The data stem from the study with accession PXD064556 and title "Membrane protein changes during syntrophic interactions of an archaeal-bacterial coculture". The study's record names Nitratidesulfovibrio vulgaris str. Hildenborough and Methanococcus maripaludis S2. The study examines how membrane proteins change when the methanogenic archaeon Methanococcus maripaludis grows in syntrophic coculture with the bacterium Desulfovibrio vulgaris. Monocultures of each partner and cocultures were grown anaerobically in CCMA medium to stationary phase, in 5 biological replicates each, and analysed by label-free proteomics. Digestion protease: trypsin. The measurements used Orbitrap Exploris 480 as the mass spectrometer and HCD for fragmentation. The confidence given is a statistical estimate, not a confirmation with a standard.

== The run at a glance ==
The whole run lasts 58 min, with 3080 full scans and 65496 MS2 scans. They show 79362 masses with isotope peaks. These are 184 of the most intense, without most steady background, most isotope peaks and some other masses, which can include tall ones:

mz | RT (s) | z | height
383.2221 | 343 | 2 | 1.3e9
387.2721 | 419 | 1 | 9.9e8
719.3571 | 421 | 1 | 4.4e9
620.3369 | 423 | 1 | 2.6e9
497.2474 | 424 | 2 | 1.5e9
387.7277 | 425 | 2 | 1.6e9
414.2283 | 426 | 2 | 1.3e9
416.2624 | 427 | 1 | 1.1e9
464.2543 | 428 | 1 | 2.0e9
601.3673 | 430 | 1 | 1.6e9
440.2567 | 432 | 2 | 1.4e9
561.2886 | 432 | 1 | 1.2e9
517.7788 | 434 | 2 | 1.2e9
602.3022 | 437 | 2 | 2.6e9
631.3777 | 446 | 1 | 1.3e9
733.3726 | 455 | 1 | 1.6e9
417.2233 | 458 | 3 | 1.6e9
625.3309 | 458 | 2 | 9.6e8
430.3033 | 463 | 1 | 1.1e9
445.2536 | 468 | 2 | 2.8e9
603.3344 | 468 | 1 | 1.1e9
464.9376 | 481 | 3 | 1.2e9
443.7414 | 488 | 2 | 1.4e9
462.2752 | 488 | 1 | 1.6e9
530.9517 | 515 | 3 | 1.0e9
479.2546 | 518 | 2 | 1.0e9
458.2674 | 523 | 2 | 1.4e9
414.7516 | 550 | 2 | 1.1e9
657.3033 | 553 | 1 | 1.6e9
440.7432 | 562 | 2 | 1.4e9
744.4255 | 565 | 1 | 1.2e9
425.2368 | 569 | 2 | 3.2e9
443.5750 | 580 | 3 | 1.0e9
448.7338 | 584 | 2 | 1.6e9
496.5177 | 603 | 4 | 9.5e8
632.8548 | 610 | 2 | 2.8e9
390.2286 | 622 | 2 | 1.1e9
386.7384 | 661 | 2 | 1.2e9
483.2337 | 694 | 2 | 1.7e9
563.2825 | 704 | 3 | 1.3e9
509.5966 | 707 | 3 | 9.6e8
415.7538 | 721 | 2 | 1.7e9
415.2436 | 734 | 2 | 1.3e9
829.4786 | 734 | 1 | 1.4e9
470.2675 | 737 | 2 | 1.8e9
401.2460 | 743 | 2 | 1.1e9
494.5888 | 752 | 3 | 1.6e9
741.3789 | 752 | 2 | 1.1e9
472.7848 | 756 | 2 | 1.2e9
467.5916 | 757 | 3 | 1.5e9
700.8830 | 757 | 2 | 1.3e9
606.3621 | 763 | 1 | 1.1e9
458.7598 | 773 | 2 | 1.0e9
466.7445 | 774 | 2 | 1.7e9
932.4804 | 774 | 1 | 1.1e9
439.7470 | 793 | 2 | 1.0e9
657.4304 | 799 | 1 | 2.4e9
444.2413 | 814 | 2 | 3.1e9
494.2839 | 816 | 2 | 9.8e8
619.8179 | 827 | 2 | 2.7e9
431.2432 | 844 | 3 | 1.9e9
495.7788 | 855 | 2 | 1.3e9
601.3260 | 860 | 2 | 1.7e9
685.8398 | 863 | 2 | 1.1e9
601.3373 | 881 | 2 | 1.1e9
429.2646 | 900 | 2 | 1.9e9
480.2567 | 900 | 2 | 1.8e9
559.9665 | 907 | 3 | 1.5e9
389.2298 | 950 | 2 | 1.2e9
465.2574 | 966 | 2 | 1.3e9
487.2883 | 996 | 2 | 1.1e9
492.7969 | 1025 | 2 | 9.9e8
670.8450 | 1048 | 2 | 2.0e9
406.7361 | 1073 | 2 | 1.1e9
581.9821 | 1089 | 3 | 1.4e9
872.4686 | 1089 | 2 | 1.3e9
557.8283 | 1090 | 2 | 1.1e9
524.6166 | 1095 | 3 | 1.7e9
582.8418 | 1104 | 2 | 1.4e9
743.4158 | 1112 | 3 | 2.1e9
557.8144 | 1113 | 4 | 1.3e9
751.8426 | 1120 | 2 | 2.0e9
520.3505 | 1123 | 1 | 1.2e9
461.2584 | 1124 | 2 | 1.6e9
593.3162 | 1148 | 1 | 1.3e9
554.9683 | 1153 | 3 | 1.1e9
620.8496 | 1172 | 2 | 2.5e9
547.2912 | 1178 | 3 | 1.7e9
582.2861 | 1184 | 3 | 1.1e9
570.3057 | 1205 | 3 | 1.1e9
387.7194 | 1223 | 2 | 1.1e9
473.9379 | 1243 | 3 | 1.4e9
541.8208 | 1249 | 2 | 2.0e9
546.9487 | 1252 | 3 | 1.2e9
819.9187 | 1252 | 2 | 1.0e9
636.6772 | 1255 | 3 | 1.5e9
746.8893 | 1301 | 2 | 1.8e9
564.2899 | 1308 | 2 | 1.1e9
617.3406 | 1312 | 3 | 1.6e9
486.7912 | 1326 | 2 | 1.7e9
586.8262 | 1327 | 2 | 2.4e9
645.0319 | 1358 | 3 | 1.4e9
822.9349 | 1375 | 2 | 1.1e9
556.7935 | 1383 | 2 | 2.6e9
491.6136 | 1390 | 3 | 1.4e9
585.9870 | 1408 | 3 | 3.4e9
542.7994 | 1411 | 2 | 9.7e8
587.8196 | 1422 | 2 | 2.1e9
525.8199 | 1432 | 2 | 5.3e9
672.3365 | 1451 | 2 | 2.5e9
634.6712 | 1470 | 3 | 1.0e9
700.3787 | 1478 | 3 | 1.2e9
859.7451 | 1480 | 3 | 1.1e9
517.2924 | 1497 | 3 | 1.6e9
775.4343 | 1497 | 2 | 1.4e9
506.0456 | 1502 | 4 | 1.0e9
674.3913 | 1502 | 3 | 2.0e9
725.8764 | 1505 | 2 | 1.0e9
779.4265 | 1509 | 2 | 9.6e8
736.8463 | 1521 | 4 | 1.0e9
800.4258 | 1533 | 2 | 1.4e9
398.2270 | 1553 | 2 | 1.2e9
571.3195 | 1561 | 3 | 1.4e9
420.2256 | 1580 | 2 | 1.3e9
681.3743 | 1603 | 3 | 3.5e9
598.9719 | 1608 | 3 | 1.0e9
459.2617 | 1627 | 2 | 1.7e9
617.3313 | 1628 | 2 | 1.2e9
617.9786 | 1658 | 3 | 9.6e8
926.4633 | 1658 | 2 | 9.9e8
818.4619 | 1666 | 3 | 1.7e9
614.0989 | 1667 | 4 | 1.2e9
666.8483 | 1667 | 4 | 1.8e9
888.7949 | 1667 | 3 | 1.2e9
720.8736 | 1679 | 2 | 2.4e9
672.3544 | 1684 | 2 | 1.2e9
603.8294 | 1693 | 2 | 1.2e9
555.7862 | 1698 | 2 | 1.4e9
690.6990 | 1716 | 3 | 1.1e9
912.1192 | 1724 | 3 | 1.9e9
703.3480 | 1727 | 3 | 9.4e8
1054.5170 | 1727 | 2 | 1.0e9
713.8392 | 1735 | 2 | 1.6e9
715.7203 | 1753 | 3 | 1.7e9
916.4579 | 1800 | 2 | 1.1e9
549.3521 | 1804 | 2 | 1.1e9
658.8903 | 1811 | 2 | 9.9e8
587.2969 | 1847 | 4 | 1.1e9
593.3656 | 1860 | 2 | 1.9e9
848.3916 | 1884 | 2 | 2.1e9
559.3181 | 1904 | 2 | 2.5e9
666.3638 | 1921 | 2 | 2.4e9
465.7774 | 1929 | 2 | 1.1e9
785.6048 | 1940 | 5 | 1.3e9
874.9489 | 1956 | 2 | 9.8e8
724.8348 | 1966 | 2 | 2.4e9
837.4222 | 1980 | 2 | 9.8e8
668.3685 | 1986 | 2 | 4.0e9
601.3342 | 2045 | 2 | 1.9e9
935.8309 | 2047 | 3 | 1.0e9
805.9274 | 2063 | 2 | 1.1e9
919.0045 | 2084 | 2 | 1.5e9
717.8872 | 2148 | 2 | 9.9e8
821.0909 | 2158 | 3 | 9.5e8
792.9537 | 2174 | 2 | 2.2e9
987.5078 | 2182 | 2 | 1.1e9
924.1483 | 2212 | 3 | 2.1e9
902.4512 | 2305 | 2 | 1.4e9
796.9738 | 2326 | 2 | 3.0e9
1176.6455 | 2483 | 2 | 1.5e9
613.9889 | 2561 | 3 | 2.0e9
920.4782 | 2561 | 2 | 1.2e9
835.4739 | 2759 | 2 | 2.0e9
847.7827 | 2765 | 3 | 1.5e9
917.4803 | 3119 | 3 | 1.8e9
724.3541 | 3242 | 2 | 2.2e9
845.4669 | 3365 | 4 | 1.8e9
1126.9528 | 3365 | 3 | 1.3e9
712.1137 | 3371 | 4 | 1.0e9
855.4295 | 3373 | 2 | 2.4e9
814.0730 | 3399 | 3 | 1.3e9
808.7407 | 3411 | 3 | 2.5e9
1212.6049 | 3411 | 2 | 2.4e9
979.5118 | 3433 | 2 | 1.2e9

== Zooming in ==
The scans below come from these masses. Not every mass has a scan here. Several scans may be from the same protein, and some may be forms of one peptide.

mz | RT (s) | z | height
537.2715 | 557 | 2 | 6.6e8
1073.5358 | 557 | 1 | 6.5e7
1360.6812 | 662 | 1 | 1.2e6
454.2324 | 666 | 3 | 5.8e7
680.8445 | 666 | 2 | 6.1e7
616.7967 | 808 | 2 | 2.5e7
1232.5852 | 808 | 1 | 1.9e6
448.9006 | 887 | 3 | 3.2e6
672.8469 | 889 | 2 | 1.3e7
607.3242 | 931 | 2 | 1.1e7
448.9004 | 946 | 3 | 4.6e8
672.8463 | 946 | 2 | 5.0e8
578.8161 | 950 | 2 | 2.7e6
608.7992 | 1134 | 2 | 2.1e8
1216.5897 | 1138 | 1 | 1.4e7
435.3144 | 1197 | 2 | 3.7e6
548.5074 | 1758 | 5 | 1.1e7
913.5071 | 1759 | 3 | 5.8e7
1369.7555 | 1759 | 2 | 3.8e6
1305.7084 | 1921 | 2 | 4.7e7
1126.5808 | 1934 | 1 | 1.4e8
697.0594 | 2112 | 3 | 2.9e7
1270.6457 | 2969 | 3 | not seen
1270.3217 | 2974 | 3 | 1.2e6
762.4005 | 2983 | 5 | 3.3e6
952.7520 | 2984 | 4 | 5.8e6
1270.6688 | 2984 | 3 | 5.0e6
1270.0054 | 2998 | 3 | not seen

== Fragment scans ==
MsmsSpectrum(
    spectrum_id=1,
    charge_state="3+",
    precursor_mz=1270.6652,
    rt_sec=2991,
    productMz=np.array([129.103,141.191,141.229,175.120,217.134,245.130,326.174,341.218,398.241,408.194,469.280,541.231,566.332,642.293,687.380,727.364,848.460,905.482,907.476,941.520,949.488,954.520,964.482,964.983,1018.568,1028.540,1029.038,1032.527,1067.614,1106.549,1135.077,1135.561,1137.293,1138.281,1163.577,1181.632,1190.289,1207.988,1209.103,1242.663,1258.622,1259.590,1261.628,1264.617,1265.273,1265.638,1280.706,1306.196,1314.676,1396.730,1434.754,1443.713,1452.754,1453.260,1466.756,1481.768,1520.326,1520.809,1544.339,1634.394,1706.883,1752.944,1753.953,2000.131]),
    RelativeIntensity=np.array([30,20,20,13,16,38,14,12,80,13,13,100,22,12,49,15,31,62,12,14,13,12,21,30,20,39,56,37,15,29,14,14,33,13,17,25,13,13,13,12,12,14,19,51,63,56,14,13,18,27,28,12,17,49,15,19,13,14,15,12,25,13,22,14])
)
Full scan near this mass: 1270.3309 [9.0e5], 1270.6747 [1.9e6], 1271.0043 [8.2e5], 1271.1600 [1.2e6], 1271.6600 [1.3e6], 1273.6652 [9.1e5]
Peptide matches:
* MGPEQVEEVAKKM[+15.9949]VEEVKPDFIVYIGPNPAAPGPK, high, 90%
Marked peaks: 129.103 y1-H2O; 398.241 y4; 469.280 y5; 642.293 b6; 848.460 y9; 905.482 y10; 1018.568 y11; 1135.561 b20²⁺; 1181.632 y12; 1209.103 b21²⁺; 1242.663 y23²⁺; 1265.638 b22²⁺; 1280.706 y13; 1396.730 b24²⁺; 1453.260 b25²⁺; 1481.768 b26²⁺; 1520.326 y28²⁺; 1634.394 y30²⁺; 1706.883 b31²⁺; 1752.944 y17; 1753.953 y32-H2O²⁺

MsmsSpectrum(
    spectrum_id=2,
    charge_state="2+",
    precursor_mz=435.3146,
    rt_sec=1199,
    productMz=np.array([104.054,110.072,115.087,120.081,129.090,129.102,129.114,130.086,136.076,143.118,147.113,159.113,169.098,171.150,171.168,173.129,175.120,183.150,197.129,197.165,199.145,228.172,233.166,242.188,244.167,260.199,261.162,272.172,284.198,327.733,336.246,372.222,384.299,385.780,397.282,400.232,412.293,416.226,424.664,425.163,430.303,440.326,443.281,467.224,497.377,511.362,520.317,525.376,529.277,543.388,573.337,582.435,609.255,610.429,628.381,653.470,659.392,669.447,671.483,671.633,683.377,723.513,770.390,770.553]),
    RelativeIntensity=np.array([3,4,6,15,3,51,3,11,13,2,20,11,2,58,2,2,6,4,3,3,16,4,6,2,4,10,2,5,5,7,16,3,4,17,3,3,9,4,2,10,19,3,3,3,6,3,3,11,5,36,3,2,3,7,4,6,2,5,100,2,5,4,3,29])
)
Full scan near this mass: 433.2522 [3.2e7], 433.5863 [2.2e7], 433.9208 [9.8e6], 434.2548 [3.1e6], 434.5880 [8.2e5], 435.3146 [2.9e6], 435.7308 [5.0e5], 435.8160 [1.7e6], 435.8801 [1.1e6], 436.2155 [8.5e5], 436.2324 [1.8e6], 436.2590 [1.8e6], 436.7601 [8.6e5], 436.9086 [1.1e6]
Peptide matches:
* VVKIGILK, very high, 99%
Marked peaks: 129.102 y1-H2O; 130.086 y1-NH3; 147.113 y1; 171.150 a2; 199.145 b2; 228.172 int. VK; 242.188 y2-H2O; 260.199 y2; 284.198 int. IGI; 327.733 y6-NH3²⁺; 336.246 y6²⁺; 385.780 y7²⁺; 397.282 int. IGIL; 412.293 y4-H2O; 430.303 y4; 440.326 b4; 543.388 y5; 582.435 a6; 610.429 b6; 671.483 y6; 723.513 b7; 770.553 y7

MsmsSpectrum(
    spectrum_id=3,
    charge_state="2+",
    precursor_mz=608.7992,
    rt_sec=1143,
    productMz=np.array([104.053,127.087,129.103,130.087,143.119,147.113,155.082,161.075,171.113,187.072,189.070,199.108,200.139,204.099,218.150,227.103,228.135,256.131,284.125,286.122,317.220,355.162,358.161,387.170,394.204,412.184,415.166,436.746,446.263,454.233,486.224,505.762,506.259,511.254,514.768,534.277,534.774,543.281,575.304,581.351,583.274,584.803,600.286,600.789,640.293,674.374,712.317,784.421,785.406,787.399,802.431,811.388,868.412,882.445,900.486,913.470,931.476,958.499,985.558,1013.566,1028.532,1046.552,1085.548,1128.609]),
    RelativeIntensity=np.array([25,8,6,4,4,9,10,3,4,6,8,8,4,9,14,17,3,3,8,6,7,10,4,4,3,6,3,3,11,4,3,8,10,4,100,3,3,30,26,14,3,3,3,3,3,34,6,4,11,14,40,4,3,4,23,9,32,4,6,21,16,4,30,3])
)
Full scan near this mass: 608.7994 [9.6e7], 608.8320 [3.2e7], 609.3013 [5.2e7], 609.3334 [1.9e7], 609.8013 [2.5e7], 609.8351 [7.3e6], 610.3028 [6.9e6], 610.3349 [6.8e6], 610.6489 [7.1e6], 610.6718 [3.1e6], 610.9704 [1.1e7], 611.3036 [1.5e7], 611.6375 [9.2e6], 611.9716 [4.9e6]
Peptide matches:
* MGPEQVEEVAK, very high, 99%
Marked peaks: 104.053 imm(M); 127.087 int. GP-CO; 129.103 y1-H2O; 130.087 y1-NH3; 143.119 int. VA-CO; 147.113 y1; 155.082 int. GP; 161.075 a2; 171.113 int. VA; 189.070 b2; 199.108 int. PE-CO; 200.139 y2-H2O; 218.150 y2; 227.103 int. PE; 228.135 int. QV; 284.125 int. GPE; 286.122 b3; 317.220 y3; 355.162 int. PEQ; 358.161 int. VEE; 387.170 a4; 412.184 int. GPEQ; 415.166 b4; 446.263 y4; 454.233 int. PEQV; 486.224 int. EQVE; 505.762 y9-H2O²⁺; 506.259 y9-NH3²⁺; 514.768 y9²⁺; 534.277 y10-H2O²⁺; 534.774 y10-H2O²⁺ iso1; 543.281 y10²⁺; 575.304 y5; 583.274 int. PEQVE; 600.286 precursor-NH3²⁺; 600.789 precursor-NH3²⁺ iso1; 674.374 y6; 712.317 int. PEQVEE; 784.421 y7-H2O; 785.406 y7-NH3; 802.431 y7; 913.470 y8-H2O; 931.476 y8; 1028.532 y9; 1085.548 y10

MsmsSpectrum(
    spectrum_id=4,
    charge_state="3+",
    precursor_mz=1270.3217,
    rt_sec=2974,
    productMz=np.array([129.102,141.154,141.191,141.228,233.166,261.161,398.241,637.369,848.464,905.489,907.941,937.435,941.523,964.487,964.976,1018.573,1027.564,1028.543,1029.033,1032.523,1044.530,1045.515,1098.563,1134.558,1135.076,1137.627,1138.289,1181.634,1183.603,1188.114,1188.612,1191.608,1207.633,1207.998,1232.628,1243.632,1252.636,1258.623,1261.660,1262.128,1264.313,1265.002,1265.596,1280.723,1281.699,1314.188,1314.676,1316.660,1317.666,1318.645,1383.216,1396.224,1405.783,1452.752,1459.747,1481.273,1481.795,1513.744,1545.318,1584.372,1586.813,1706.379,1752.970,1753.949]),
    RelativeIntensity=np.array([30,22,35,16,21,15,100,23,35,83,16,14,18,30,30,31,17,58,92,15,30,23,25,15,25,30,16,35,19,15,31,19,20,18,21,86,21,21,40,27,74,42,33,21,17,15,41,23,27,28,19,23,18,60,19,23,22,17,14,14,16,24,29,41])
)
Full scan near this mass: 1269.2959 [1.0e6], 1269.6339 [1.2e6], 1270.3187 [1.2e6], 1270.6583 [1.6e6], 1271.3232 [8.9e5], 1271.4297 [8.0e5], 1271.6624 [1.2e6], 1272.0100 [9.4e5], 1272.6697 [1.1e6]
Peptide matches: no confident match

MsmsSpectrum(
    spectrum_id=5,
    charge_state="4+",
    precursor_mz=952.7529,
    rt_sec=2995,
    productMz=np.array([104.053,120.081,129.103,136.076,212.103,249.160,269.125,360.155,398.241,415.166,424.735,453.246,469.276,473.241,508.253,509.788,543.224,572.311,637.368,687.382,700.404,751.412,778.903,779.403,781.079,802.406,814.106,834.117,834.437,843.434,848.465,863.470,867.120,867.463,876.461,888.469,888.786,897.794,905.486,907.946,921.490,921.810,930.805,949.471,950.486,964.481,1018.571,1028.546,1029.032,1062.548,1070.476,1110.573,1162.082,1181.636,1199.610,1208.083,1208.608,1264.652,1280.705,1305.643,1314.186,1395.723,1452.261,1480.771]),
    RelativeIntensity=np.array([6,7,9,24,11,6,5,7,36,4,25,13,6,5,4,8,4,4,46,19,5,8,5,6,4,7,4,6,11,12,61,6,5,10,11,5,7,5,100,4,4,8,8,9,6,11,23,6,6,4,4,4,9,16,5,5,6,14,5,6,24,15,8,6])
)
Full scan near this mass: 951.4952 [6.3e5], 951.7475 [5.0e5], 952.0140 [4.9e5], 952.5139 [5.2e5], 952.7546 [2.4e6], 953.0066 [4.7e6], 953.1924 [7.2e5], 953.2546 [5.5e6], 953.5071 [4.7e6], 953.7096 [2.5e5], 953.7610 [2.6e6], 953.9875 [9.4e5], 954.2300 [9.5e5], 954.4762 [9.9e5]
Peptide matches:
* MGPEQVEEVAKKMVEEIKPDFIVYIGPNPAAPGPK, very high, 99%
Marked peaks: 104.053 imm(M); 120.081 imm(F); 129.103 y1-H2O; 136.076 imm(Y); 212.103 int. PN; 269.125 int. GPN; 360.155 int. PDF; 398.241 y4; 415.166 b4; 424.735 y9²⁺; 453.246 y10²⁺; 469.276 y5; 473.241 int. PDFI; 509.788 y11²⁺; 543.224 b5; 572.311 int. PDFIV; 637.368 y7; 751.412 y8; 778.903 b14²⁺; 779.403 b14²⁺ iso1; 843.434 b22³⁺; 848.465 y9; 876.461 b23³⁺; 888.469 y10-NH3; 905.486 y10; 907.946 b16²⁺; 930.805 b24³⁺; 964.481 b17²⁺; 1018.571 y11; 1028.546 b18²⁺; 1070.476 b10; 1181.636 y12; 1199.610 b21-NH3²⁺; 1208.083 b21²⁺; 1264.652 b22²⁺; 1280.705 y13; 1305.643 b23-NH3²⁺; 1314.186 b23²⁺; 1395.723 b24²⁺; 1452.261 b25²⁺; 1480.771 b26²⁺

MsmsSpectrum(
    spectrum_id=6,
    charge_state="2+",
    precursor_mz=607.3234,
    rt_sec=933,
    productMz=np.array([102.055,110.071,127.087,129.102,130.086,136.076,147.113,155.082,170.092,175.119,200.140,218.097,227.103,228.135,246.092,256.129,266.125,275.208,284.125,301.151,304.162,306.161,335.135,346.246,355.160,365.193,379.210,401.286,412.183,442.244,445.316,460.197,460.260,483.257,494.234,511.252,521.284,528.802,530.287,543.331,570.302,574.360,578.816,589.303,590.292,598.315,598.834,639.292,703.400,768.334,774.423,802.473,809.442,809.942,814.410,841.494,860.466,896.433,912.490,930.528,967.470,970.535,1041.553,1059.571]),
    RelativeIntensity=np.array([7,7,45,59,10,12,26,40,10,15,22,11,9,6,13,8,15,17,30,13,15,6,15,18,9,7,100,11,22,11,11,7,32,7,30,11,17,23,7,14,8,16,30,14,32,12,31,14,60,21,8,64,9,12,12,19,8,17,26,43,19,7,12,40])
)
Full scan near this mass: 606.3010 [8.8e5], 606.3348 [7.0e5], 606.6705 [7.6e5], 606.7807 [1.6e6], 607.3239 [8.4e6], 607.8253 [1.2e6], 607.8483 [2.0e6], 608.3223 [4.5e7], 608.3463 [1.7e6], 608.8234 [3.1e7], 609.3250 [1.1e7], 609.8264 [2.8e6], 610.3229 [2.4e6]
Peptide matches:
* GPEQVEEVAKK, very high, 99%
Marked peaks: 102.055 imm(E); 127.087 a2; 129.102 y1-H2O; 130.086 y1-NH3; 147.113 y1; 155.082 b2; 200.140 int. AK; 227.103 int. PE; 228.135 int. QV; 256.129 a3; 275.208 y2; 284.125 b3; 346.246 y3; 355.160 int. PEQ; 412.183 b4; 445.316 y4; 483.257 a5; 511.252 b5; 521.284 y9-H2O²⁺; 530.287 y9²⁺; 570.302 y10-NH3²⁺; 574.360 y5; 578.816 y10²⁺; 598.315 precursor-H2O²⁺; 703.400 y6; 802.473 y7; 930.528 y8; 1041.553 y9-H2O; 1059.571 y9

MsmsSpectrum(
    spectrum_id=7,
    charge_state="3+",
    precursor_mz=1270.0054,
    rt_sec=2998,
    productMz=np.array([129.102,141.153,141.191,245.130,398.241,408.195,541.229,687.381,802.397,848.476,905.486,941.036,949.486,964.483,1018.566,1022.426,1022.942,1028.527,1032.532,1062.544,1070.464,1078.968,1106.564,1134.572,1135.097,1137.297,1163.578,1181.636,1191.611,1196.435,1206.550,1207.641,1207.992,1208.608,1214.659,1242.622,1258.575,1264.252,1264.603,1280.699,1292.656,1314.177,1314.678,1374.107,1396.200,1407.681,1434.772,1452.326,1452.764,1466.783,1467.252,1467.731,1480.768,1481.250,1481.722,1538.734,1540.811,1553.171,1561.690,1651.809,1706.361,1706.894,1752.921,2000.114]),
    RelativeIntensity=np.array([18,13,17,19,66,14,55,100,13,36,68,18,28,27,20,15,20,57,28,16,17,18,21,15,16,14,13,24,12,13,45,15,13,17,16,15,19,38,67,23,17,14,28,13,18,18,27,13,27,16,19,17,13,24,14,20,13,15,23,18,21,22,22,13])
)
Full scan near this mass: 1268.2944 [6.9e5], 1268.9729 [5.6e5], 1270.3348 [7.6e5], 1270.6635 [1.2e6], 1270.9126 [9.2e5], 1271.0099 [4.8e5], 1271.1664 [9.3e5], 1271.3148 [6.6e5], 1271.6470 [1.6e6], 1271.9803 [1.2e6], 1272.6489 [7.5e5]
Same neutral mass as scan 5, at another charge and at about the same time. Recurring here: that scan's b23²⁺, b26²⁺, y4, y9, y10, y11, y12 and y13.
Peptide matches:
* MGPEQVEEVAKKMVEEIKPDFIVYIGPNPAAPGPK, high, 90%
Marked peaks: 129.102 y1-H2O; 398.241 y4; 848.476 y9; 905.486 y10; 964.483 b17²⁺; 1018.566 y11; 1028.527 b18²⁺; 1134.572 b20²⁺; 1181.636 y12; 1280.699 y13; 1314.177 b23²⁺; 1314.678 b23²⁺ iso1; 1480.768 b26²⁺; 1752.921 y17

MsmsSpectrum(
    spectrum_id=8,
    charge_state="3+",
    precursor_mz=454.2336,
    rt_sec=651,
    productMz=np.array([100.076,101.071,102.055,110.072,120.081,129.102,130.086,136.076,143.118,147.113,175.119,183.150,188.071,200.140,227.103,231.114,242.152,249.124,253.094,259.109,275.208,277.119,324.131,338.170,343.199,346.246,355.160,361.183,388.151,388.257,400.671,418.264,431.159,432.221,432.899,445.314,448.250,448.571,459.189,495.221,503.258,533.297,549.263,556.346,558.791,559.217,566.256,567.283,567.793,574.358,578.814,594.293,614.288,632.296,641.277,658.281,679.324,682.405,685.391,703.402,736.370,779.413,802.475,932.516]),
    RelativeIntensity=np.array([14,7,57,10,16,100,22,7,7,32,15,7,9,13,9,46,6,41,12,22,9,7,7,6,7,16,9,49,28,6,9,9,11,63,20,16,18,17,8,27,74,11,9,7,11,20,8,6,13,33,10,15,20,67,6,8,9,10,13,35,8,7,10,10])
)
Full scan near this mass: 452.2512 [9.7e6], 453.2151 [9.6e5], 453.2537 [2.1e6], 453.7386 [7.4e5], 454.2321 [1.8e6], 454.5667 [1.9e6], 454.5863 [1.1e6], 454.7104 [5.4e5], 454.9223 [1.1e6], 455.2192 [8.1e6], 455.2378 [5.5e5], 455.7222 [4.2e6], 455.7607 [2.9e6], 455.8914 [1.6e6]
Against scan 6, this peptide measures about 147.05 Da heavier. Recurring here: scan 6's y1, y2, y3, y4, y5, y6, y7 and y10²⁺. Shifted by that mass: that scan's b4 to 559.217 (b5 here).
Peptide matches:
* M[+15.9949]GPEQVEEVAKK, very high, 99%
Marked peaks: 101.071 imm(Q); 102.055 imm(E); 129.102 y1-H2O; 130.086 y1-NH3; 147.113 y1; 275.208 y2; 343.199 y6-H2O²⁺; 346.246 y3; 355.160 int. PEQ; 431.159 b4; 432.899 precursor-CH4SO³⁺; 445.314 y4; 495.221 b5-CH4SO; 556.346 y5-H2O; 559.217 b5; 574.358 y5; 578.814 y10²⁺; 594.293 b6-CH4SO; 658.281 b6; 685.391 y6-H2O; 703.402 y6; 802.475 y7

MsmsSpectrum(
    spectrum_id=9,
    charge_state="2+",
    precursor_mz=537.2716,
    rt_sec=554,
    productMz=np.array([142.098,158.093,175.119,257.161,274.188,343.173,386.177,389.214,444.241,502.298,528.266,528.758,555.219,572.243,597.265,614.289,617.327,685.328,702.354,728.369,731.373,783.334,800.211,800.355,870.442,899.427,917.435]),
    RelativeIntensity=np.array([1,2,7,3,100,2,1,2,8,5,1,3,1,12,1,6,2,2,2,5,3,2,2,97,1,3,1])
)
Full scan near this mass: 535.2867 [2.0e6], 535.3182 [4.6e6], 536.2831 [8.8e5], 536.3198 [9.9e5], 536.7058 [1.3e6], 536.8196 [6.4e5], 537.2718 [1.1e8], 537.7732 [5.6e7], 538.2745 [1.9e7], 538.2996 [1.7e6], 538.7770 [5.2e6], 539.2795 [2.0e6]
Peptide matches:
* ADRNDIDVR, very high, 99%
Marked peaks: 158.093 y1-NH3; 175.119 y1; 257.161 y2-NH3; 274.188 y2; 343.173 b3; 386.177 int. DRN; 389.214 y3; 444.241 y7²⁺; 502.298 y4; 528.266 precursor-H2O²⁺; 528.758 precursor-NH3²⁺; 555.219 b5-NH3; 572.243 b5; 617.327 y5; 685.328 b6; 731.373 y6; 783.334 b7-NH3; 800.355 b7; 870.442 y7-NH3; 899.427 b8

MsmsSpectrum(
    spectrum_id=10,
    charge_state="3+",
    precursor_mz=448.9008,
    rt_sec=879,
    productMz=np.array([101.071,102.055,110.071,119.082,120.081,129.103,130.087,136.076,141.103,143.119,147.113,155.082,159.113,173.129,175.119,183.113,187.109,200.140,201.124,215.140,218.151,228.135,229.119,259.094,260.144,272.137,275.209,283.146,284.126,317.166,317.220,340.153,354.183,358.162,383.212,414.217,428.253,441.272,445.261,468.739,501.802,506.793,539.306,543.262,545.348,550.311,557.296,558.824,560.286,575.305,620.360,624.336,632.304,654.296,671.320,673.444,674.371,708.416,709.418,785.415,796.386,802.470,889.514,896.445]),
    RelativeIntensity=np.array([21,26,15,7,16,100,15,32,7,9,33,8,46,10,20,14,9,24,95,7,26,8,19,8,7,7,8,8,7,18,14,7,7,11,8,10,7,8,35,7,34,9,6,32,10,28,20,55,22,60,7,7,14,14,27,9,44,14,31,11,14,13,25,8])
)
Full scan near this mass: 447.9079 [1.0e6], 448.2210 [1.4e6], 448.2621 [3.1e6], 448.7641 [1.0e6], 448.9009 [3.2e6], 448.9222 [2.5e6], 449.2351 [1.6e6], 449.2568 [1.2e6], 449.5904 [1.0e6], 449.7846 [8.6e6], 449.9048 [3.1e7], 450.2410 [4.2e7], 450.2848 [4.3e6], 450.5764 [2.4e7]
Compared with scan 3, this peptide measures about 128.10 Da heavier. The peaks in common include that scan's y1, y2, y3, y5 and y6. Shifted by that mass: that scan's b2 to 317.166 (b3 here), b3 to 414.217 (b4 here), b4 to 543.262 (b5 here).
Peptide matches:
* KMGPEQVEEVAK, very high, 99%
Marked peaks: 101.071 imm(Q); 102.055 imm(E); 129.103 y1-H2O; 130.087 y1-NH3; 147.113 y1; 159.113 y3²⁺; 200.140 y2-H2O; 201.124 y2-NH3; 218.151 y2; 260.144 b2; 272.137 b5²⁺; 284.126 int. GPE; 317.166 b3; 317.220 y3; 340.153 int. VEE-H2O; 358.162 int. VEE; 414.217 b4; 428.253 y4-H2O; 543.262 b5; 557.296 y5-H2O; 575.305 y5; 654.296 b6-NH3; 671.320 b6; 674.371 y6

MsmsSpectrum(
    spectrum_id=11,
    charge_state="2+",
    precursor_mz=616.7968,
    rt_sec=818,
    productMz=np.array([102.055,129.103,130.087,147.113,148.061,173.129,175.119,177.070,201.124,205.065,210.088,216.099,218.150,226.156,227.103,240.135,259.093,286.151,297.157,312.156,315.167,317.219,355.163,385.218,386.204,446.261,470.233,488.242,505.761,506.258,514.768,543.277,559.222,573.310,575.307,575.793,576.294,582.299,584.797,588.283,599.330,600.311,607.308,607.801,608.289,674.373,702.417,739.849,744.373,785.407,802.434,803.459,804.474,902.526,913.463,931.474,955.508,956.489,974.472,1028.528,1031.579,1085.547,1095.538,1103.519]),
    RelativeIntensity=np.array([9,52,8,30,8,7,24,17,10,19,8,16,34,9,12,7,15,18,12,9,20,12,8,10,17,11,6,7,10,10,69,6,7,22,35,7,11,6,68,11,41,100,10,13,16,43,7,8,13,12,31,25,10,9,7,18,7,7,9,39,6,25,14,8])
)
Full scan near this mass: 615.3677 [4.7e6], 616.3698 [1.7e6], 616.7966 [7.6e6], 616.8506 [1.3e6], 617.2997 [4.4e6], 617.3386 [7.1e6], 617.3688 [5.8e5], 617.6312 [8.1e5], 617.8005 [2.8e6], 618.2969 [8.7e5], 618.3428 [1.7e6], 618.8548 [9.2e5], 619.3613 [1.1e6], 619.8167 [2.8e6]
Relative to scan 3, this peptide measures about 16.00 Da heavier. Recurring here: that scan's y5, y6, y7, y8, y9, y9²⁺, y10 and y10²⁺. Shifted by that mass: that scan's b2 to 205.065.
Peptide matches:
* M[+15.9949]GPEQVEEVAK, very high, 99%
Marked peaks: 102.055 imm(E); 129.103 y1-H2O; 130.087 y1-NH3; 147.113 y1; 177.070 a2; 201.124 y2-NH3; 205.065 b2; 218.150 y2; 227.103 int. PE; 259.093 int. EE; 317.219 y3; 355.163 int. PEQ; 446.261 y4; 505.761 y9-H2O²⁺; 506.258 y9-NH3²⁺; 514.768 y9²⁺; 543.277 y10²⁺; 559.222 b5; 575.307 y5; 584.797 precursor-CH4SO²⁺; 674.373 y6; 785.407 y7-NH3; 802.434 y7; 913.463 y8-H2O; 931.474 y8; 1028.528 y9; 1085.547 y10

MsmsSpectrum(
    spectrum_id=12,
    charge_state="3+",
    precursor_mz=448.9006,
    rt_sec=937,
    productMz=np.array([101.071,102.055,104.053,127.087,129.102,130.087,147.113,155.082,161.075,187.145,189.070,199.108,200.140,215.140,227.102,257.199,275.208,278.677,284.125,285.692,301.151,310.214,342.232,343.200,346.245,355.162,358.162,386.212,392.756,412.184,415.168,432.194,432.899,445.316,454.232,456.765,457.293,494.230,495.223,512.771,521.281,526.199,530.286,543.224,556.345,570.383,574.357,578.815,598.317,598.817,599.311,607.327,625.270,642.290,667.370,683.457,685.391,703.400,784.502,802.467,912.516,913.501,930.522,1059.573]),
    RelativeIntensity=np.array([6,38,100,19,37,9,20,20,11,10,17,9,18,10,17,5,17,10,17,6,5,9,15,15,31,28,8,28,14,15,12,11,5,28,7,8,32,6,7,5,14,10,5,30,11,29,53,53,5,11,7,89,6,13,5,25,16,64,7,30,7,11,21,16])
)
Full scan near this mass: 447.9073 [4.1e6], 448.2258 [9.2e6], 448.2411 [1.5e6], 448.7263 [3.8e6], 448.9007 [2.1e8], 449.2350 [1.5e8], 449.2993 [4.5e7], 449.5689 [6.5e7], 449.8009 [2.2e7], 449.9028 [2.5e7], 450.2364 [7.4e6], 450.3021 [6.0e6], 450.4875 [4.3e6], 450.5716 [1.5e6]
Relative to scan 8, the neutral mass is about 16.00 Da lighter. Shared peaks include scan 8's y1, y2, y3, y4, y5, y6, y7 and y10²⁺. Shifted by that mass: scan 8's b4 to 415.168, b5 to 543.224, b6 to 642.290.
Peptide matches:
* MGPEQVEEVAKK, very high, 99%
Marked peaks: 101.071 imm(Q); 102.055 imm(E); 104.053 imm(M); 127.087 int. GP-CO; 129.102 y1-H2O; 130.087 y1-NH3; 147.113 y1; 155.082 int. GP; 161.075 a2; 189.070 b2; 199.108 int. PE-CO; 200.140 int. AK; 227.102 int. PE; 257.199 y2-H2O; 275.208 y2; 278.677 y5-H2O²⁺; 284.125 int. GPE; 343.200 y6-H2O²⁺; 346.245 y3; 355.162 int. PEQ; 358.162 int. VEE; 386.212 y10³⁺; 412.184 int. GPEQ; 415.168 b4; 445.316 y4; 454.232 int. PEQV; 456.765 y8-H2O²⁺; 521.281 y9-H2O²⁺; 526.199 b5-NH3; 530.286 y9²⁺; 543.224 b5; 556.345 y5-H2O; 574.357 y5; 578.815 y10²⁺; 598.317 y11-H2O²⁺; 598.817 y11-NH3²⁺; 607.327 y11²⁺; 625.270 b6-NH3; 642.290 b6; 685.391 y6-H2O; 703.400 y6; 802.467 y7; 912.516 y8-H2O; 913.501 y8-NH3; 930.522 y8; 1059.573 y9

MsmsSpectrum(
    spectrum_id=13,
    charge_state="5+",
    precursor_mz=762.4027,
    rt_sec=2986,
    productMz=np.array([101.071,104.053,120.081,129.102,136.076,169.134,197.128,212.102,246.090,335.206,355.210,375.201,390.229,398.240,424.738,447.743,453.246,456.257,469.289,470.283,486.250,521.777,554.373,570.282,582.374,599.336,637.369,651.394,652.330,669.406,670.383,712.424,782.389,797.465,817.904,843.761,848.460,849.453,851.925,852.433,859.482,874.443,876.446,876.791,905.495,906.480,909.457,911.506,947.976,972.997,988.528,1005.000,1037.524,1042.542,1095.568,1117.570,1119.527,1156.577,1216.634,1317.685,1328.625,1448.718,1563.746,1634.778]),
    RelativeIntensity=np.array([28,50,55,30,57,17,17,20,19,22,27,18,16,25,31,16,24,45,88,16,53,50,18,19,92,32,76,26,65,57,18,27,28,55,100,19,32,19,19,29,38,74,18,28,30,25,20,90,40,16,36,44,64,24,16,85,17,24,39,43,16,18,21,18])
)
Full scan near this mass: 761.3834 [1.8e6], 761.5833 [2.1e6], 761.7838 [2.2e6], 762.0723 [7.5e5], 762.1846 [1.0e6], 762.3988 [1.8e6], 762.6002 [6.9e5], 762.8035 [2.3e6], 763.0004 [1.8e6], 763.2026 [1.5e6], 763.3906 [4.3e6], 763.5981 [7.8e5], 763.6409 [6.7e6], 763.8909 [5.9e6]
The same neutral mass as scan 5, in a different charge state and at about the same time. The peaks in common include that scan's b23³⁺, y4, y7, y9, y9²⁺, y10 and y10²⁺.
Peptide matches:
* MGPEQVEEVAKKMVEEIKPDFIVYIGPNPAAPGPK, low, 60%
Marked peaks: 101.071 imm(Q); 104.053 imm(M); 120.081 imm(F); 129.102 y1-H2O; 136.076 imm(Y); 398.240 y4; 424.738 y9²⁺; 453.246 y10²⁺; 637.369 y7; 848.460 y9; 876.446 b23³⁺; 905.495 y10
Probable co-eluting peptide: RIAQLSQNMNFLADMTVEEFLIMHAK (4+, m/z 763.39): 355.210 y3; 469.289 b4; 486.250 y4; 582.374 b5; 599.336 y5; 669.406 b6; 712.424 y6; 797.465 b7; 859.482 y7; 911.506 b8; 988.528 y8; 1042.542 b9; 1117.570 y9; 1216.634 y10; 1317.685 y11

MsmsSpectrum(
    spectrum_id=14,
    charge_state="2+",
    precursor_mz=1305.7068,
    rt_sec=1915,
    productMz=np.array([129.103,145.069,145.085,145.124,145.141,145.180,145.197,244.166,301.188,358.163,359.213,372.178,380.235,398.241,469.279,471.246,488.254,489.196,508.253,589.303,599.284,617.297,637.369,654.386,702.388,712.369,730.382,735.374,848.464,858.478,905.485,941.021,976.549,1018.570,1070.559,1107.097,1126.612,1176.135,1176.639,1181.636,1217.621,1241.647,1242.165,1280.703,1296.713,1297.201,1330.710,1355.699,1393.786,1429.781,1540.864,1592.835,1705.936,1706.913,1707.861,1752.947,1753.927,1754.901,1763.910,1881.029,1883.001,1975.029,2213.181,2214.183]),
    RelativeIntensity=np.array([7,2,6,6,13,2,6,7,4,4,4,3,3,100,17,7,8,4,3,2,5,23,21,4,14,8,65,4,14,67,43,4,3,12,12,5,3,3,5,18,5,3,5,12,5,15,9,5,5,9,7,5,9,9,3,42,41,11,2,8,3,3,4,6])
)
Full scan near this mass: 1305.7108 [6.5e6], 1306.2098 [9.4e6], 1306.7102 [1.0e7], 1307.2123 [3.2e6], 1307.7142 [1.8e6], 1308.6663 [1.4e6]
Relative to scan 5, this peptide measures about 1197.58 Da lighter. The peaks in common include scan 5's y4, y5, y7, y9, y10, y11, y12 and y13.
Peptide matches:
* KMVEEIKPDFIVYIGPNPAAPGPK, very high, 99%
Marked peaks: 129.103 y1-H2O; 244.166 y2; 301.188 y3; 358.163 int. VEE; 359.213 b3; 372.178 int. EEI; 398.241 y4; 469.279 y5; 471.246 int. VEEI; 488.254 b4; 589.303 a5; 599.284 b5-H2O; 617.297 b5; 637.369 y7; 702.388 a6; 712.369 b6-H2O; 730.382 b6; 735.374 int. PDFIVY; 848.464 y9; 858.478 b7; 905.485 y10; 941.021 y18²⁺; 1018.570 y11; 1070.559 b9; 1107.097 b20²⁺; 1126.612 y21²⁺; 1176.135 y22²⁺; 1176.639 y22²⁺ iso1; 1181.636 y12; 1217.621 b10; 1280.703 y13; 1296.713 precursor-H2O²⁺; 1297.201 precursor-NH3²⁺; 1330.710 b11; 1393.786 y14; 1429.781 b12; 1540.864 y15; 1592.835 b13; 1705.936 b14; 1752.947 y17; 1881.029 y18; 2213.181 b20; 2214.183 b20 iso1

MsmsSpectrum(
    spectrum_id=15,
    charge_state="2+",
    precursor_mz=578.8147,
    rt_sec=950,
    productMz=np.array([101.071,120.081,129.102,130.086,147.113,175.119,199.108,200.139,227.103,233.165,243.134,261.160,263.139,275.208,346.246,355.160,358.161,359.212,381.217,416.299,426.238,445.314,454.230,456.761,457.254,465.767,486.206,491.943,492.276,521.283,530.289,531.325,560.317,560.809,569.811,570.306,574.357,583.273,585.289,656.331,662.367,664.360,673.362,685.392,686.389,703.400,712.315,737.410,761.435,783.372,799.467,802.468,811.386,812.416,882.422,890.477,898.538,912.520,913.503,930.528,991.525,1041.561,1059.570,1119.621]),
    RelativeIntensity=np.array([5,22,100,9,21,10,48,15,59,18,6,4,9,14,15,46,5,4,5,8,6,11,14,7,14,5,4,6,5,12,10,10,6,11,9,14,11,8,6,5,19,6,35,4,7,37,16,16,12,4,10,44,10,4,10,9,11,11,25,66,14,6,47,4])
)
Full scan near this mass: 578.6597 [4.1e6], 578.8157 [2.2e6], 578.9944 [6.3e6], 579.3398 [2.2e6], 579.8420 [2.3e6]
Against scan 6, the neutral mass is about 57.02 Da lighter. Recurring here: scan 6's y3, y4, y5, y6, y7, y8, y9 and y9²⁺. Shifted by that mass: scan 6's b3 to 227.103 (b2 here), b4 to 355.160 (b3 here), b5 to 454.230 (b4 here).
Peptide matches:
* PEQVEEVAKK, very high, 99%
Marked peaks: 101.071 imm(Q); 129.102 y1-H2O; 130.086 y1-NH3; 147.113 y1; 199.108 a2; 200.139 int. AK; 227.103 b2; 275.208 y2; 346.246 y3; 355.160 b3; 358.161 int. VEE; 426.238 a4; 445.314 y4; 454.230 b4; 456.761 y8-H2O²⁺; 457.254 y8-NH3²⁺; 465.767 y8²⁺; 521.283 y9-H2O²⁺; 530.289 y9²⁺; 569.811 precursor-H2O²⁺; 570.306 precursor-NH3²⁺; 574.357 y5; 583.273 b5; 685.392 y6-H2O; 703.400 y6; 712.315 b6; 802.468 y7; 811.386 b7; 882.422 b8; 912.520 y8-H2O; 913.503 y8-NH3; 930.528 y8; 1041.561 y9-H2O; 1059.570 y9

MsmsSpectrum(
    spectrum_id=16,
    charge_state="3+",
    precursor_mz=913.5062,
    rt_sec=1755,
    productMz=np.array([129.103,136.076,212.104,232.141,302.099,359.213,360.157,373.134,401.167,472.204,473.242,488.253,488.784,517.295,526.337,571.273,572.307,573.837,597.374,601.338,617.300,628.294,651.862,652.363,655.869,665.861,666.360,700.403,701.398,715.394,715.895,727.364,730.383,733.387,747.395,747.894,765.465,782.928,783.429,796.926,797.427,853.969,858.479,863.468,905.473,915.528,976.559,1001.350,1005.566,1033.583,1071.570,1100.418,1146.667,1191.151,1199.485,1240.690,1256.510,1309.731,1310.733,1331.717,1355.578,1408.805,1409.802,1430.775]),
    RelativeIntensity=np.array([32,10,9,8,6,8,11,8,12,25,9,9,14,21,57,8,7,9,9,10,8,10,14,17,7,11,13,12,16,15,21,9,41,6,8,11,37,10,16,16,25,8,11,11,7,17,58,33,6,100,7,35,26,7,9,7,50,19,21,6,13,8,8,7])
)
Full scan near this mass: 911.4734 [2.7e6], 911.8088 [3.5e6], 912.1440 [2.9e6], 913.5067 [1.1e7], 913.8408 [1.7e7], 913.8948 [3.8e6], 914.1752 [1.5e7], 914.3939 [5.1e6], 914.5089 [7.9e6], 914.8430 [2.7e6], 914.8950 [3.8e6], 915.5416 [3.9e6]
Compared with scan 14, the neutral mass is about 128.10 Da heavier. Recurring here: scan 14's b3, b4, b5, b6 and b7. Shifted by that mass: that scan's y4 to 526.337 (y5 here), y5 to 597.374 (y6 here), y7 to 765.465 (y8 here), y9 to 976.559 (y10 here), y10 to 1033.583 (y11 here).
Peptide matches:
* KMVEEIKPDFIVYIGPNPAAPGPKK, very high, 99%
Marked peaks: 129.103 y1-H2O; 136.076 imm(Y); 212.104 int. PN; 359.213 b3; 360.157 int. MVE; 473.242 int. PDFI; 488.253 b4; 488.784 y10²⁺; 517.295 y11²⁺; 526.337 y5; 572.307 int. PDFIV; 573.837 y12²⁺; 597.374 y6; 617.300 b5; 665.861 b11²⁺; 666.360 b11²⁺ iso1; 715.394 b12²⁺; 715.895 b12²⁺ iso1; 730.383 b6; 765.465 y8; 796.926 b13²⁺; 797.427 b13²⁺ iso1; 858.479 b7; 976.559 y10; 1033.583 y11; 1071.570 b19²⁺; 1146.667 y12; 1309.731 y13; 1310.733 y13 iso1; 1408.805 y14; 1409.802 y14 iso1

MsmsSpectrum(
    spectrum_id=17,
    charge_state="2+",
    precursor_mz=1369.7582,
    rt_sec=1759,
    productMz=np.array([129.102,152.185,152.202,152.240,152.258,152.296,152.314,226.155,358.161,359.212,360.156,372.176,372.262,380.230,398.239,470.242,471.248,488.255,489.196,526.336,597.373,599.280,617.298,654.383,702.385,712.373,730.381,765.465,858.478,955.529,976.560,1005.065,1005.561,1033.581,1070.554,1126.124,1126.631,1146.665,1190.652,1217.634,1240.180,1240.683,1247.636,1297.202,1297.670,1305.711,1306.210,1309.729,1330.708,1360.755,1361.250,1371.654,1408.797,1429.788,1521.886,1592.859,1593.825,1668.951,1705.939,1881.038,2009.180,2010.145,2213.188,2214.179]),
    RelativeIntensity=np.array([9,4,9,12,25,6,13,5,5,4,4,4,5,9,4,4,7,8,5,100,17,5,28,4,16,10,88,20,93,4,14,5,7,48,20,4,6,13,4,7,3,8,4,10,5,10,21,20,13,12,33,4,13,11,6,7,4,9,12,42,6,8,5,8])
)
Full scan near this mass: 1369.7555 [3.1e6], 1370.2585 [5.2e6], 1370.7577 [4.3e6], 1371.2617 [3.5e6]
The same neutral mass as scan 16, in a different charge state and at about the same time. The peaks in common include that scan's y5, y6, y8, y10, y11, y12, y13 and y14.
Peptide matches:
* KMVEEIKPDFIVYIGPNPAAPGPKK, very high, 99%
Marked peaks: 129.102 y1-H2O; 226.155 int. KP; 358.161 int. VEE; 359.212 b3; 360.156 int. PDF; 372.176 int. EEI; 372.262 y3; 380.230 int. PGPK; 470.242 b4-H2O; 471.248 int. VEEI; 488.255 b4; 526.336 y5; 597.373 y6; 617.298 b5; 702.385 a6; 712.373 b6-H2O; 730.381 b6; 765.465 y8; 858.478 b7; 955.529 b8; 976.560 y10; 1005.065 y19²⁺; 1005.561 y19²⁺ iso1; 1033.581 y11; 1070.554 b9; 1126.124 y21²⁺; 1126.631 y21²⁺ iso1; 1146.665 y12; 1190.652 y22²⁺; 1217.634 b10; 1240.180 y23²⁺; 1240.683 y23²⁺ iso1; 1297.202 y24-NH3²⁺; 1305.711 y24²⁺; 1306.210 y24²⁺ iso1; 1309.729 y13; 1330.708 b11; 1360.755 precursor-H2O²⁺; 1361.250 precursor-NH3²⁺; 1408.797 y14; 1429.788 b12; 1521.886 y15; 1668.951 y16; 1705.939 b14; 1881.038 y18; 2213.188 b20; 2214.179 b20 iso1

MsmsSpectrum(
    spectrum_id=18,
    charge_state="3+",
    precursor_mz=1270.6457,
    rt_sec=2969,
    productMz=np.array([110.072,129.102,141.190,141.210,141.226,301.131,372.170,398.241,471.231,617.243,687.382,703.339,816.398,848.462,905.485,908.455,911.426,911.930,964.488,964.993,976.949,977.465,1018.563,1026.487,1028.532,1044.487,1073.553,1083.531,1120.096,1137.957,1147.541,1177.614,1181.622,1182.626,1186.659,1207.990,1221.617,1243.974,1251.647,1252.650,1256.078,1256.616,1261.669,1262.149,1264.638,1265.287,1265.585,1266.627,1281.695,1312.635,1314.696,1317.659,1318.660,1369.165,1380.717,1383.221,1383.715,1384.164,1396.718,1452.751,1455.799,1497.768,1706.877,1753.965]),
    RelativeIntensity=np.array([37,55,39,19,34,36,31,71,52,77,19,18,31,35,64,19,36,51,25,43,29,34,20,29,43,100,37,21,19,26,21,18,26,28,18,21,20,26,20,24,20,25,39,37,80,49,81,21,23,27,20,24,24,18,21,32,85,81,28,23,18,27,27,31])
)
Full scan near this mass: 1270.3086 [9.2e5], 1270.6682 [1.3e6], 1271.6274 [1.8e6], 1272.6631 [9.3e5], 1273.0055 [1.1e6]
Same precursor as scan 1 and at about the same time. Recurring here: that scan's b24²⁺, b31²⁺, y4, y9, y10, y11 and y12.
Peptide matches:
* MGPEQVEEVAKKM[+15.9949]VEEVKPDFIVYIGPNPAAPGPK, low, 60%
* RGMENLDLDPSLDDIHMVIESELIKELGEDVAGR as its M+1 isotope, very low, 10%
More than one sequence is compatible with the scan.
Marked peaks, taking the likeliest candidate: 129.102 y1-H2O; 398.241 y4; 848.462 y9; 905.485 y10; 1018.563 y11; 1181.622 y12; 1182.626 y12 iso1; 1256.616 b22-H2O²⁺; 1264.638 precursor-H2O³⁺; 1396.718 b24²⁺; 1455.799 y27²⁺; 1706.877 b31²⁺

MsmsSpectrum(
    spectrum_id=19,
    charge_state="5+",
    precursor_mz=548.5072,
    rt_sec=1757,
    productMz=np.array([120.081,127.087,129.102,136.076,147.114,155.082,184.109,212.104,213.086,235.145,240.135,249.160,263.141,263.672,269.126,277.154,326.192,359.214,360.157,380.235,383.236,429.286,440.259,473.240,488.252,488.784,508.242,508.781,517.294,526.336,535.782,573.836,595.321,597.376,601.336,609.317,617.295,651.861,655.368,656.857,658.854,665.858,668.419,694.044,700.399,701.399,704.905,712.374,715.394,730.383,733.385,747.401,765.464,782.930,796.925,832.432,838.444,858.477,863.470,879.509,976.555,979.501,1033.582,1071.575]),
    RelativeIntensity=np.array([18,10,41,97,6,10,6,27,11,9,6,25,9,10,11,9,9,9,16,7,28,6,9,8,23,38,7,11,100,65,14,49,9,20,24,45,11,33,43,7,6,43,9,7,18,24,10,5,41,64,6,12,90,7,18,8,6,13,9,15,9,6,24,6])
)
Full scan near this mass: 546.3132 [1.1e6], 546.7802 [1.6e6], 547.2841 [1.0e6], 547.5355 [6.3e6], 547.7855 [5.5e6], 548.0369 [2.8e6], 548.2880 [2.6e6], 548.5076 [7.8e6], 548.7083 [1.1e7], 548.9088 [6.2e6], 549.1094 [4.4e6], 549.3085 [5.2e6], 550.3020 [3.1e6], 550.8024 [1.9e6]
Same neutral mass as scan 17, in a different charge state and at about the same time. The peaks in common include that scan's b5, b6, b7, y5, y6, y8, y10 and y11.
Peptide matches:
* KMVEEIKPDFIVYIGPNPAAPGPKK, very high, 99%
Marked peaks: 120.081 imm(F); 127.087 int. GP-CO; 129.102 y1-H2O; 136.076 imm(Y); 147.114 y1; 155.082 int. GP; 184.109 int. PN-CO; 212.104 int. PN; 213.086 int. PD; 235.145 int. VY-CO; 240.135 int. PAA; 249.160 int. YI-CO; 263.141 int. VY; 263.672 y5²⁺; 269.126 int. GPN; 277.154 int. YI; 326.192 y10³⁺; 359.214 b3; 360.157 int. MVE; 383.236 y8²⁺; 429.286 y4; 440.259 y9²⁺; 473.240 int. PDFI; 488.252 b4; 488.784 y10²⁺; 508.781 y11-NH3²⁺; 517.294 y11²⁺; 526.336 y5; 535.782 b9²⁺; 573.836 y12²⁺; 597.376 y6; 609.317 b10²⁺; 617.295 b5; 655.368 y13²⁺; 656.857 b11-H2O²⁺; 665.858 b11²⁺; 704.905 y14²⁺; 712.374 b6-H2O; 715.394 b12²⁺; 730.383 b6; 765.464 y8; 796.925 b13²⁺; 858.477 b7; 879.509 y9; 976.555 y10; 1033.582 y11; 1071.575 b19²⁺

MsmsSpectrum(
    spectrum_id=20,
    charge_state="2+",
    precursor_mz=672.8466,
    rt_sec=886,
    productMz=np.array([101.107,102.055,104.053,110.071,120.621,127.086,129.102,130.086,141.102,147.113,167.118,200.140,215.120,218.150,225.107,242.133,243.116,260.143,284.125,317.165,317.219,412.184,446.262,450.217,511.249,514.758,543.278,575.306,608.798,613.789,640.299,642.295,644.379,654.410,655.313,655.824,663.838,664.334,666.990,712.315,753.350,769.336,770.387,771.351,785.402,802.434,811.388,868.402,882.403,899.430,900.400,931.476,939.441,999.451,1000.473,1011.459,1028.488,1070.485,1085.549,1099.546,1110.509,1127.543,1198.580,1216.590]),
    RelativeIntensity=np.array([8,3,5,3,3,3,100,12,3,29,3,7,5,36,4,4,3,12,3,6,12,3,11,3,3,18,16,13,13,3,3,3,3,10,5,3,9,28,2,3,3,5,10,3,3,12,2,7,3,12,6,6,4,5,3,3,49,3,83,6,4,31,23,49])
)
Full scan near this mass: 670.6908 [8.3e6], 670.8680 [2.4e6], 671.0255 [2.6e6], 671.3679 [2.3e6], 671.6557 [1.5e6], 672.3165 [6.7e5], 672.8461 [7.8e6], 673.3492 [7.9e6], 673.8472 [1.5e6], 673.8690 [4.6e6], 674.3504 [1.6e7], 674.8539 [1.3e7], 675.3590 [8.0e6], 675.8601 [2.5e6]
The same neutral mass as scan 10, in a different charge state and at about the same time. Recurring here: that scan's b2, b3, y1, y2, y3 and y5.
Peptide matches:
* KMGPEQVEEVAK, very high, 99%
Marked peaks: 101.107 a1; 102.055 imm(E); 104.053 imm(M); 129.102 y1-H2O; 130.086 y1-NH3; 147.113 y1; 200.140 y2-H2O; 218.150 y2; 242.133 b2-H2O; 243.116 b2-NH3; 260.143 b2; 284.125 int. GPE; 317.165 b3; 317.219 y3; 412.184 int. GPEQ; 446.262 y4; 450.217 b8²⁺; 543.278 y10²⁺; 575.306 y5; 608.798 y11²⁺; 663.838 precursor-H2O²⁺; 664.334 precursor-NH3²⁺; 712.315 int. PEQVEE; 770.387 b7; 785.402 y7-NH3; 802.434 y7; 882.403 b8-NH3; 899.430 b8; 931.476 y8; 1085.549 y10; 1099.546 a10; 1110.509 b10-NH3; 1127.543 b10; 1198.580 b11; 1216.590 y11

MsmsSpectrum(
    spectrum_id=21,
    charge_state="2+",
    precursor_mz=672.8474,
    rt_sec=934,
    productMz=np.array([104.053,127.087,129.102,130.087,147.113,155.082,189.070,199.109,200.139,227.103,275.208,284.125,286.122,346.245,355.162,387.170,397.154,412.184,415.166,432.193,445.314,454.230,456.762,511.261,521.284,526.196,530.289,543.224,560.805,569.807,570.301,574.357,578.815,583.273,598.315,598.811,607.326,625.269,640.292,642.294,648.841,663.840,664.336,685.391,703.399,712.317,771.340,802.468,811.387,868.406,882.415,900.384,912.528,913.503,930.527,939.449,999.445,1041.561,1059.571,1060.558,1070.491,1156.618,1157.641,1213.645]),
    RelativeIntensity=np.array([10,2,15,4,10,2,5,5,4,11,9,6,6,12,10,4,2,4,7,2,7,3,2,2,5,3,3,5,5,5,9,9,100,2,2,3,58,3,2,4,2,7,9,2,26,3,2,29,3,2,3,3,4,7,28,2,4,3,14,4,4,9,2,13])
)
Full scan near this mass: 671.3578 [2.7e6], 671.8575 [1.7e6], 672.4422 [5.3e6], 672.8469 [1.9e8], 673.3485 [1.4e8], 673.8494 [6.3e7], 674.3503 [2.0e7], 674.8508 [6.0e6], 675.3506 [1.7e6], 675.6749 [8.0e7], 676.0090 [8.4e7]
The same neutral mass as scan 12, in a different charge state and at about the same time. Shared peaks include that scan's y5, y6, y7, y8, y9, y9²⁺, y10²⁺ and y11²⁺.
Peptide matches:
* MGPEQVEEVAKK, very high, 99%
Marked peaks: 104.053 imm(M); 127.087 int. GP-CO; 129.102 y1-H2O; 130.087 y1-NH3; 147.113 y1; 155.082 int. GP; 189.070 b2; 199.109 int. PE-CO; 200.139 int. AK; 227.103 int. PE; 275.208 y2; 284.125 int. GPE; 286.122 b3; 346.245 y3; 355.162 int. PEQ; 387.170 a4; 397.154 b4-H2O; 412.184 int. GPEQ; 415.166 b4; 445.314 y4; 454.230 int. PEQV; 456.762 y8-H2O²⁺; 521.284 y9-H2O²⁺; 526.196 b5-NH3; 530.289 y9²⁺; 543.224 b5; 569.807 y10-H2O²⁺; 570.301 y10-NH3²⁺; 574.357 y5; 578.815 y10²⁺; 583.273 int. PEQVE; 598.315 y11-H2O²⁺; 598.811 y11-NH3²⁺; 607.326 y11²⁺; 625.269 b6-NH3; 642.294 b6; 663.840 precursor-H2O²⁺; 664.336 precursor-NH3²⁺; 685.391 y6-H2O; 703.399 y6; 712.317 int. PEQVEE; 771.340 b7; 802.468 y7; 900.384 b8; 913.503 y8-NH3; 930.527 y8; 999.445 b9; 1041.561 y9-H2O; 1059.571 y9; 1070.491 b10; 1156.618 y10; 1213.645 y11

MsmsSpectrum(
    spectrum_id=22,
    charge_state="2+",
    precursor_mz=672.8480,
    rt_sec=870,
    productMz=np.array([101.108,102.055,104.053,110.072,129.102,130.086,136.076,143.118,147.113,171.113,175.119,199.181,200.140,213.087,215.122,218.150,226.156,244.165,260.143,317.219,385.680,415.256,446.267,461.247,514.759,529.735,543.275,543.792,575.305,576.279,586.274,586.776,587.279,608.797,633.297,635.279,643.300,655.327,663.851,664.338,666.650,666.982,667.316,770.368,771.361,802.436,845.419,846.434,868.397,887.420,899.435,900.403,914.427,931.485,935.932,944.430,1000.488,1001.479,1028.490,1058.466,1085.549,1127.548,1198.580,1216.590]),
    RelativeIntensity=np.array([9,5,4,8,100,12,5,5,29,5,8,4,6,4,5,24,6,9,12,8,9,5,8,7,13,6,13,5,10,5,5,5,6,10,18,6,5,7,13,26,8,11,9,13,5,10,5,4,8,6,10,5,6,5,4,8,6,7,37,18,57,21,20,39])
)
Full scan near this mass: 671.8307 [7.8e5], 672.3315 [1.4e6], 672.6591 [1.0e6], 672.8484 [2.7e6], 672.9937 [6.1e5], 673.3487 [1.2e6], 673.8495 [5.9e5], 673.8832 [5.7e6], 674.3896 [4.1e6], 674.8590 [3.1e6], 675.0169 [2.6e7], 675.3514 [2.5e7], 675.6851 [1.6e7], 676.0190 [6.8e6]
The same neutral mass as scan 10, in a different charge state and at about the same time. Shared peaks include scan 10's b2, y1, y2, y3 and y5.
Peptide matches:
* KMGPEQVEEVAK, very high, 99%
Marked peaks: 101.108 a1; 102.055 imm(E); 104.053 imm(M); 129.102 y1-H2O; 130.086 y1-NH3; 143.118 int. VA-CO; 147.113 y1; 171.113 int. VA; 200.140 y2-H2O; 218.150 y2; 260.143 b2; 317.219 y3; 446.267 y4; 514.759 y9²⁺; 543.275 y10²⁺; 575.305 y5; 608.797 y11²⁺; 663.851 precursor-H2O²⁺; 664.338 precursor-NH3²⁺; 802.436 y7; 899.435 b8; 931.485 y8; 1028.490 b9; 1085.549 y10; 1127.548 b10; 1198.580 b11; 1216.590 y11

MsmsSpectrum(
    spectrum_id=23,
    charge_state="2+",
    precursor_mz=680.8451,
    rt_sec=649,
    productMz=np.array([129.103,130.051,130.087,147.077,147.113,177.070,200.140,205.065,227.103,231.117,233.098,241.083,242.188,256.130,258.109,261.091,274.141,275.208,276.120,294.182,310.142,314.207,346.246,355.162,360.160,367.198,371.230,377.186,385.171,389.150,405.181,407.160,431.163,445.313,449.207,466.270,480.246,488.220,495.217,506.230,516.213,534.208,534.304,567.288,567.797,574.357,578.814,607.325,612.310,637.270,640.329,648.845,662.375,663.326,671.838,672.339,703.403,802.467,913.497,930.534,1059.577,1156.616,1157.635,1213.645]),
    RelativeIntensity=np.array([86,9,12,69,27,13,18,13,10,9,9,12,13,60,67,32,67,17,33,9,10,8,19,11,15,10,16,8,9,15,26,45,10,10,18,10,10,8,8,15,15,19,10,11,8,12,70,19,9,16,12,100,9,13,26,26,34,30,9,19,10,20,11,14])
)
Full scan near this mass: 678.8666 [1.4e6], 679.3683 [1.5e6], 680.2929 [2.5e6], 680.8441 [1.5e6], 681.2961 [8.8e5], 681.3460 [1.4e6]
Same neutral mass as scan 8, at another charge and at about the same time. Shared peaks include that scan's y1, y2, y3, y4, y5, y6, y7 and y10²⁺.
Peptide matches:
* M[+15.9949]GPEQVEEVAKK, very high, 99%
Marked peaks: 129.103 y1-H2O; 130.087 y1-NH3; 147.113 y1; 177.070 a2; 205.065 b2; 275.208 y2; 346.246 y3; 355.162 int. PEQ; 431.163 b4; 445.313 y4; 574.357 y5; 578.814 y10²⁺; 607.325 y11²⁺; 648.845 precursor-CH4SO²⁺; 671.838 precursor-H2O²⁺; 672.339 precursor-NH3²⁺; 703.403 y6; 802.467 y7; 913.497 y8-NH3; 930.534 y8; 1059.577 y9; 1156.616 y10; 1213.645 y11

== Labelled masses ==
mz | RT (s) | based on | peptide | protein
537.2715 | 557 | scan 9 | ADRNDIDVR | mtd
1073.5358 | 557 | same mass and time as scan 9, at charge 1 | ADRNDIDVR | mtd
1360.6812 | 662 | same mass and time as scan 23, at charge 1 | M[+15.9949]GPEQVEEVAKK | mtd
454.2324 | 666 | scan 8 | M[+15.9949]GPEQVEEVAKK | mtd
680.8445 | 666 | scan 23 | M[+15.9949]GPEQVEEVAKK | mtd
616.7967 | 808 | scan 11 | M[+15.9949]GPEQVEEVAK | mtd
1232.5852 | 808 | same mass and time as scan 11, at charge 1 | M[+15.9949]GPEQVEEVAK | mtd
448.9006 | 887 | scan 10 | KMGPEQVEEVAK | mtd
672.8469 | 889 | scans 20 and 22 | KMGPEQVEEVAK | mtd
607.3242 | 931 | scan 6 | GPEQVEEVAKK | mtd
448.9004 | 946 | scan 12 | MGPEQVEEVAKK | mtd
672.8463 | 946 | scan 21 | MGPEQVEEVAKK | mtd
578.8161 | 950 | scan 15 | PEQVEEVAKK | mtd
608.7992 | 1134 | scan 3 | MGPEQVEEVAK | mtd
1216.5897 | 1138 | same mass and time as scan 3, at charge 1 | MGPEQVEEVAK | mtd
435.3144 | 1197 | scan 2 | VVKIGILK | mtd
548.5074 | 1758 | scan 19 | KMVEEIKPDFIVYIGPNPAAPGPKK | mtd
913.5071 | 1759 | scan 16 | KMVEEIKPDFIVYIGPNPAAPGPKK | mtd
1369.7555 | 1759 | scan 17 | KMVEEIKPDFIVYIGPNPAAPGPKK | mtd
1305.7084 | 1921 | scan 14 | KMVEEIKPDFIVYIGPNPAAPGPK | mtd
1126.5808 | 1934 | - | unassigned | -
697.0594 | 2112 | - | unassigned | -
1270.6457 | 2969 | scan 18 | MGPEQVEEVAKKM[+15.9949]VEEVKPDFIVYIGPNPAAPGPK (uncertain) | a variant or close relative of mtd, if the peptide is right
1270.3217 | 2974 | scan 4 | unassigned | -
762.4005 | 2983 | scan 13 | MGPEQVEEVAKKMVEEIKPDFIVYIGPNPAAPGPK (uncertain) | mtd, if the peptide is right
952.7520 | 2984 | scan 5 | MGPEQVEEVAKKMVEEIKPDFIVYIGPNPAAPGPK | mtd
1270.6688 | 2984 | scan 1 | MGPEQVEEVAKKM[+15.9949]VEEVKPDFIVYIGPNPAAPGPK | a variant or close relative of mtd
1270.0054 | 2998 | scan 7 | MGPEQVEEVAKKMVEEIKPDFIVYIGPNPAAPGPK | mtd

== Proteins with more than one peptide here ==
- Scans 1, 2, 3, 5, 6, 7, 8, 9, 10, 11, 12, 14, 15, 16, 17, 19, 20, 21, 22 and 23: 11 peptides of F420-dependent methylenetetrahydromethanopterin dehydrogenase (mtd, Q6M099) or of its close relatives. Scans 13 and 18 may belong here too.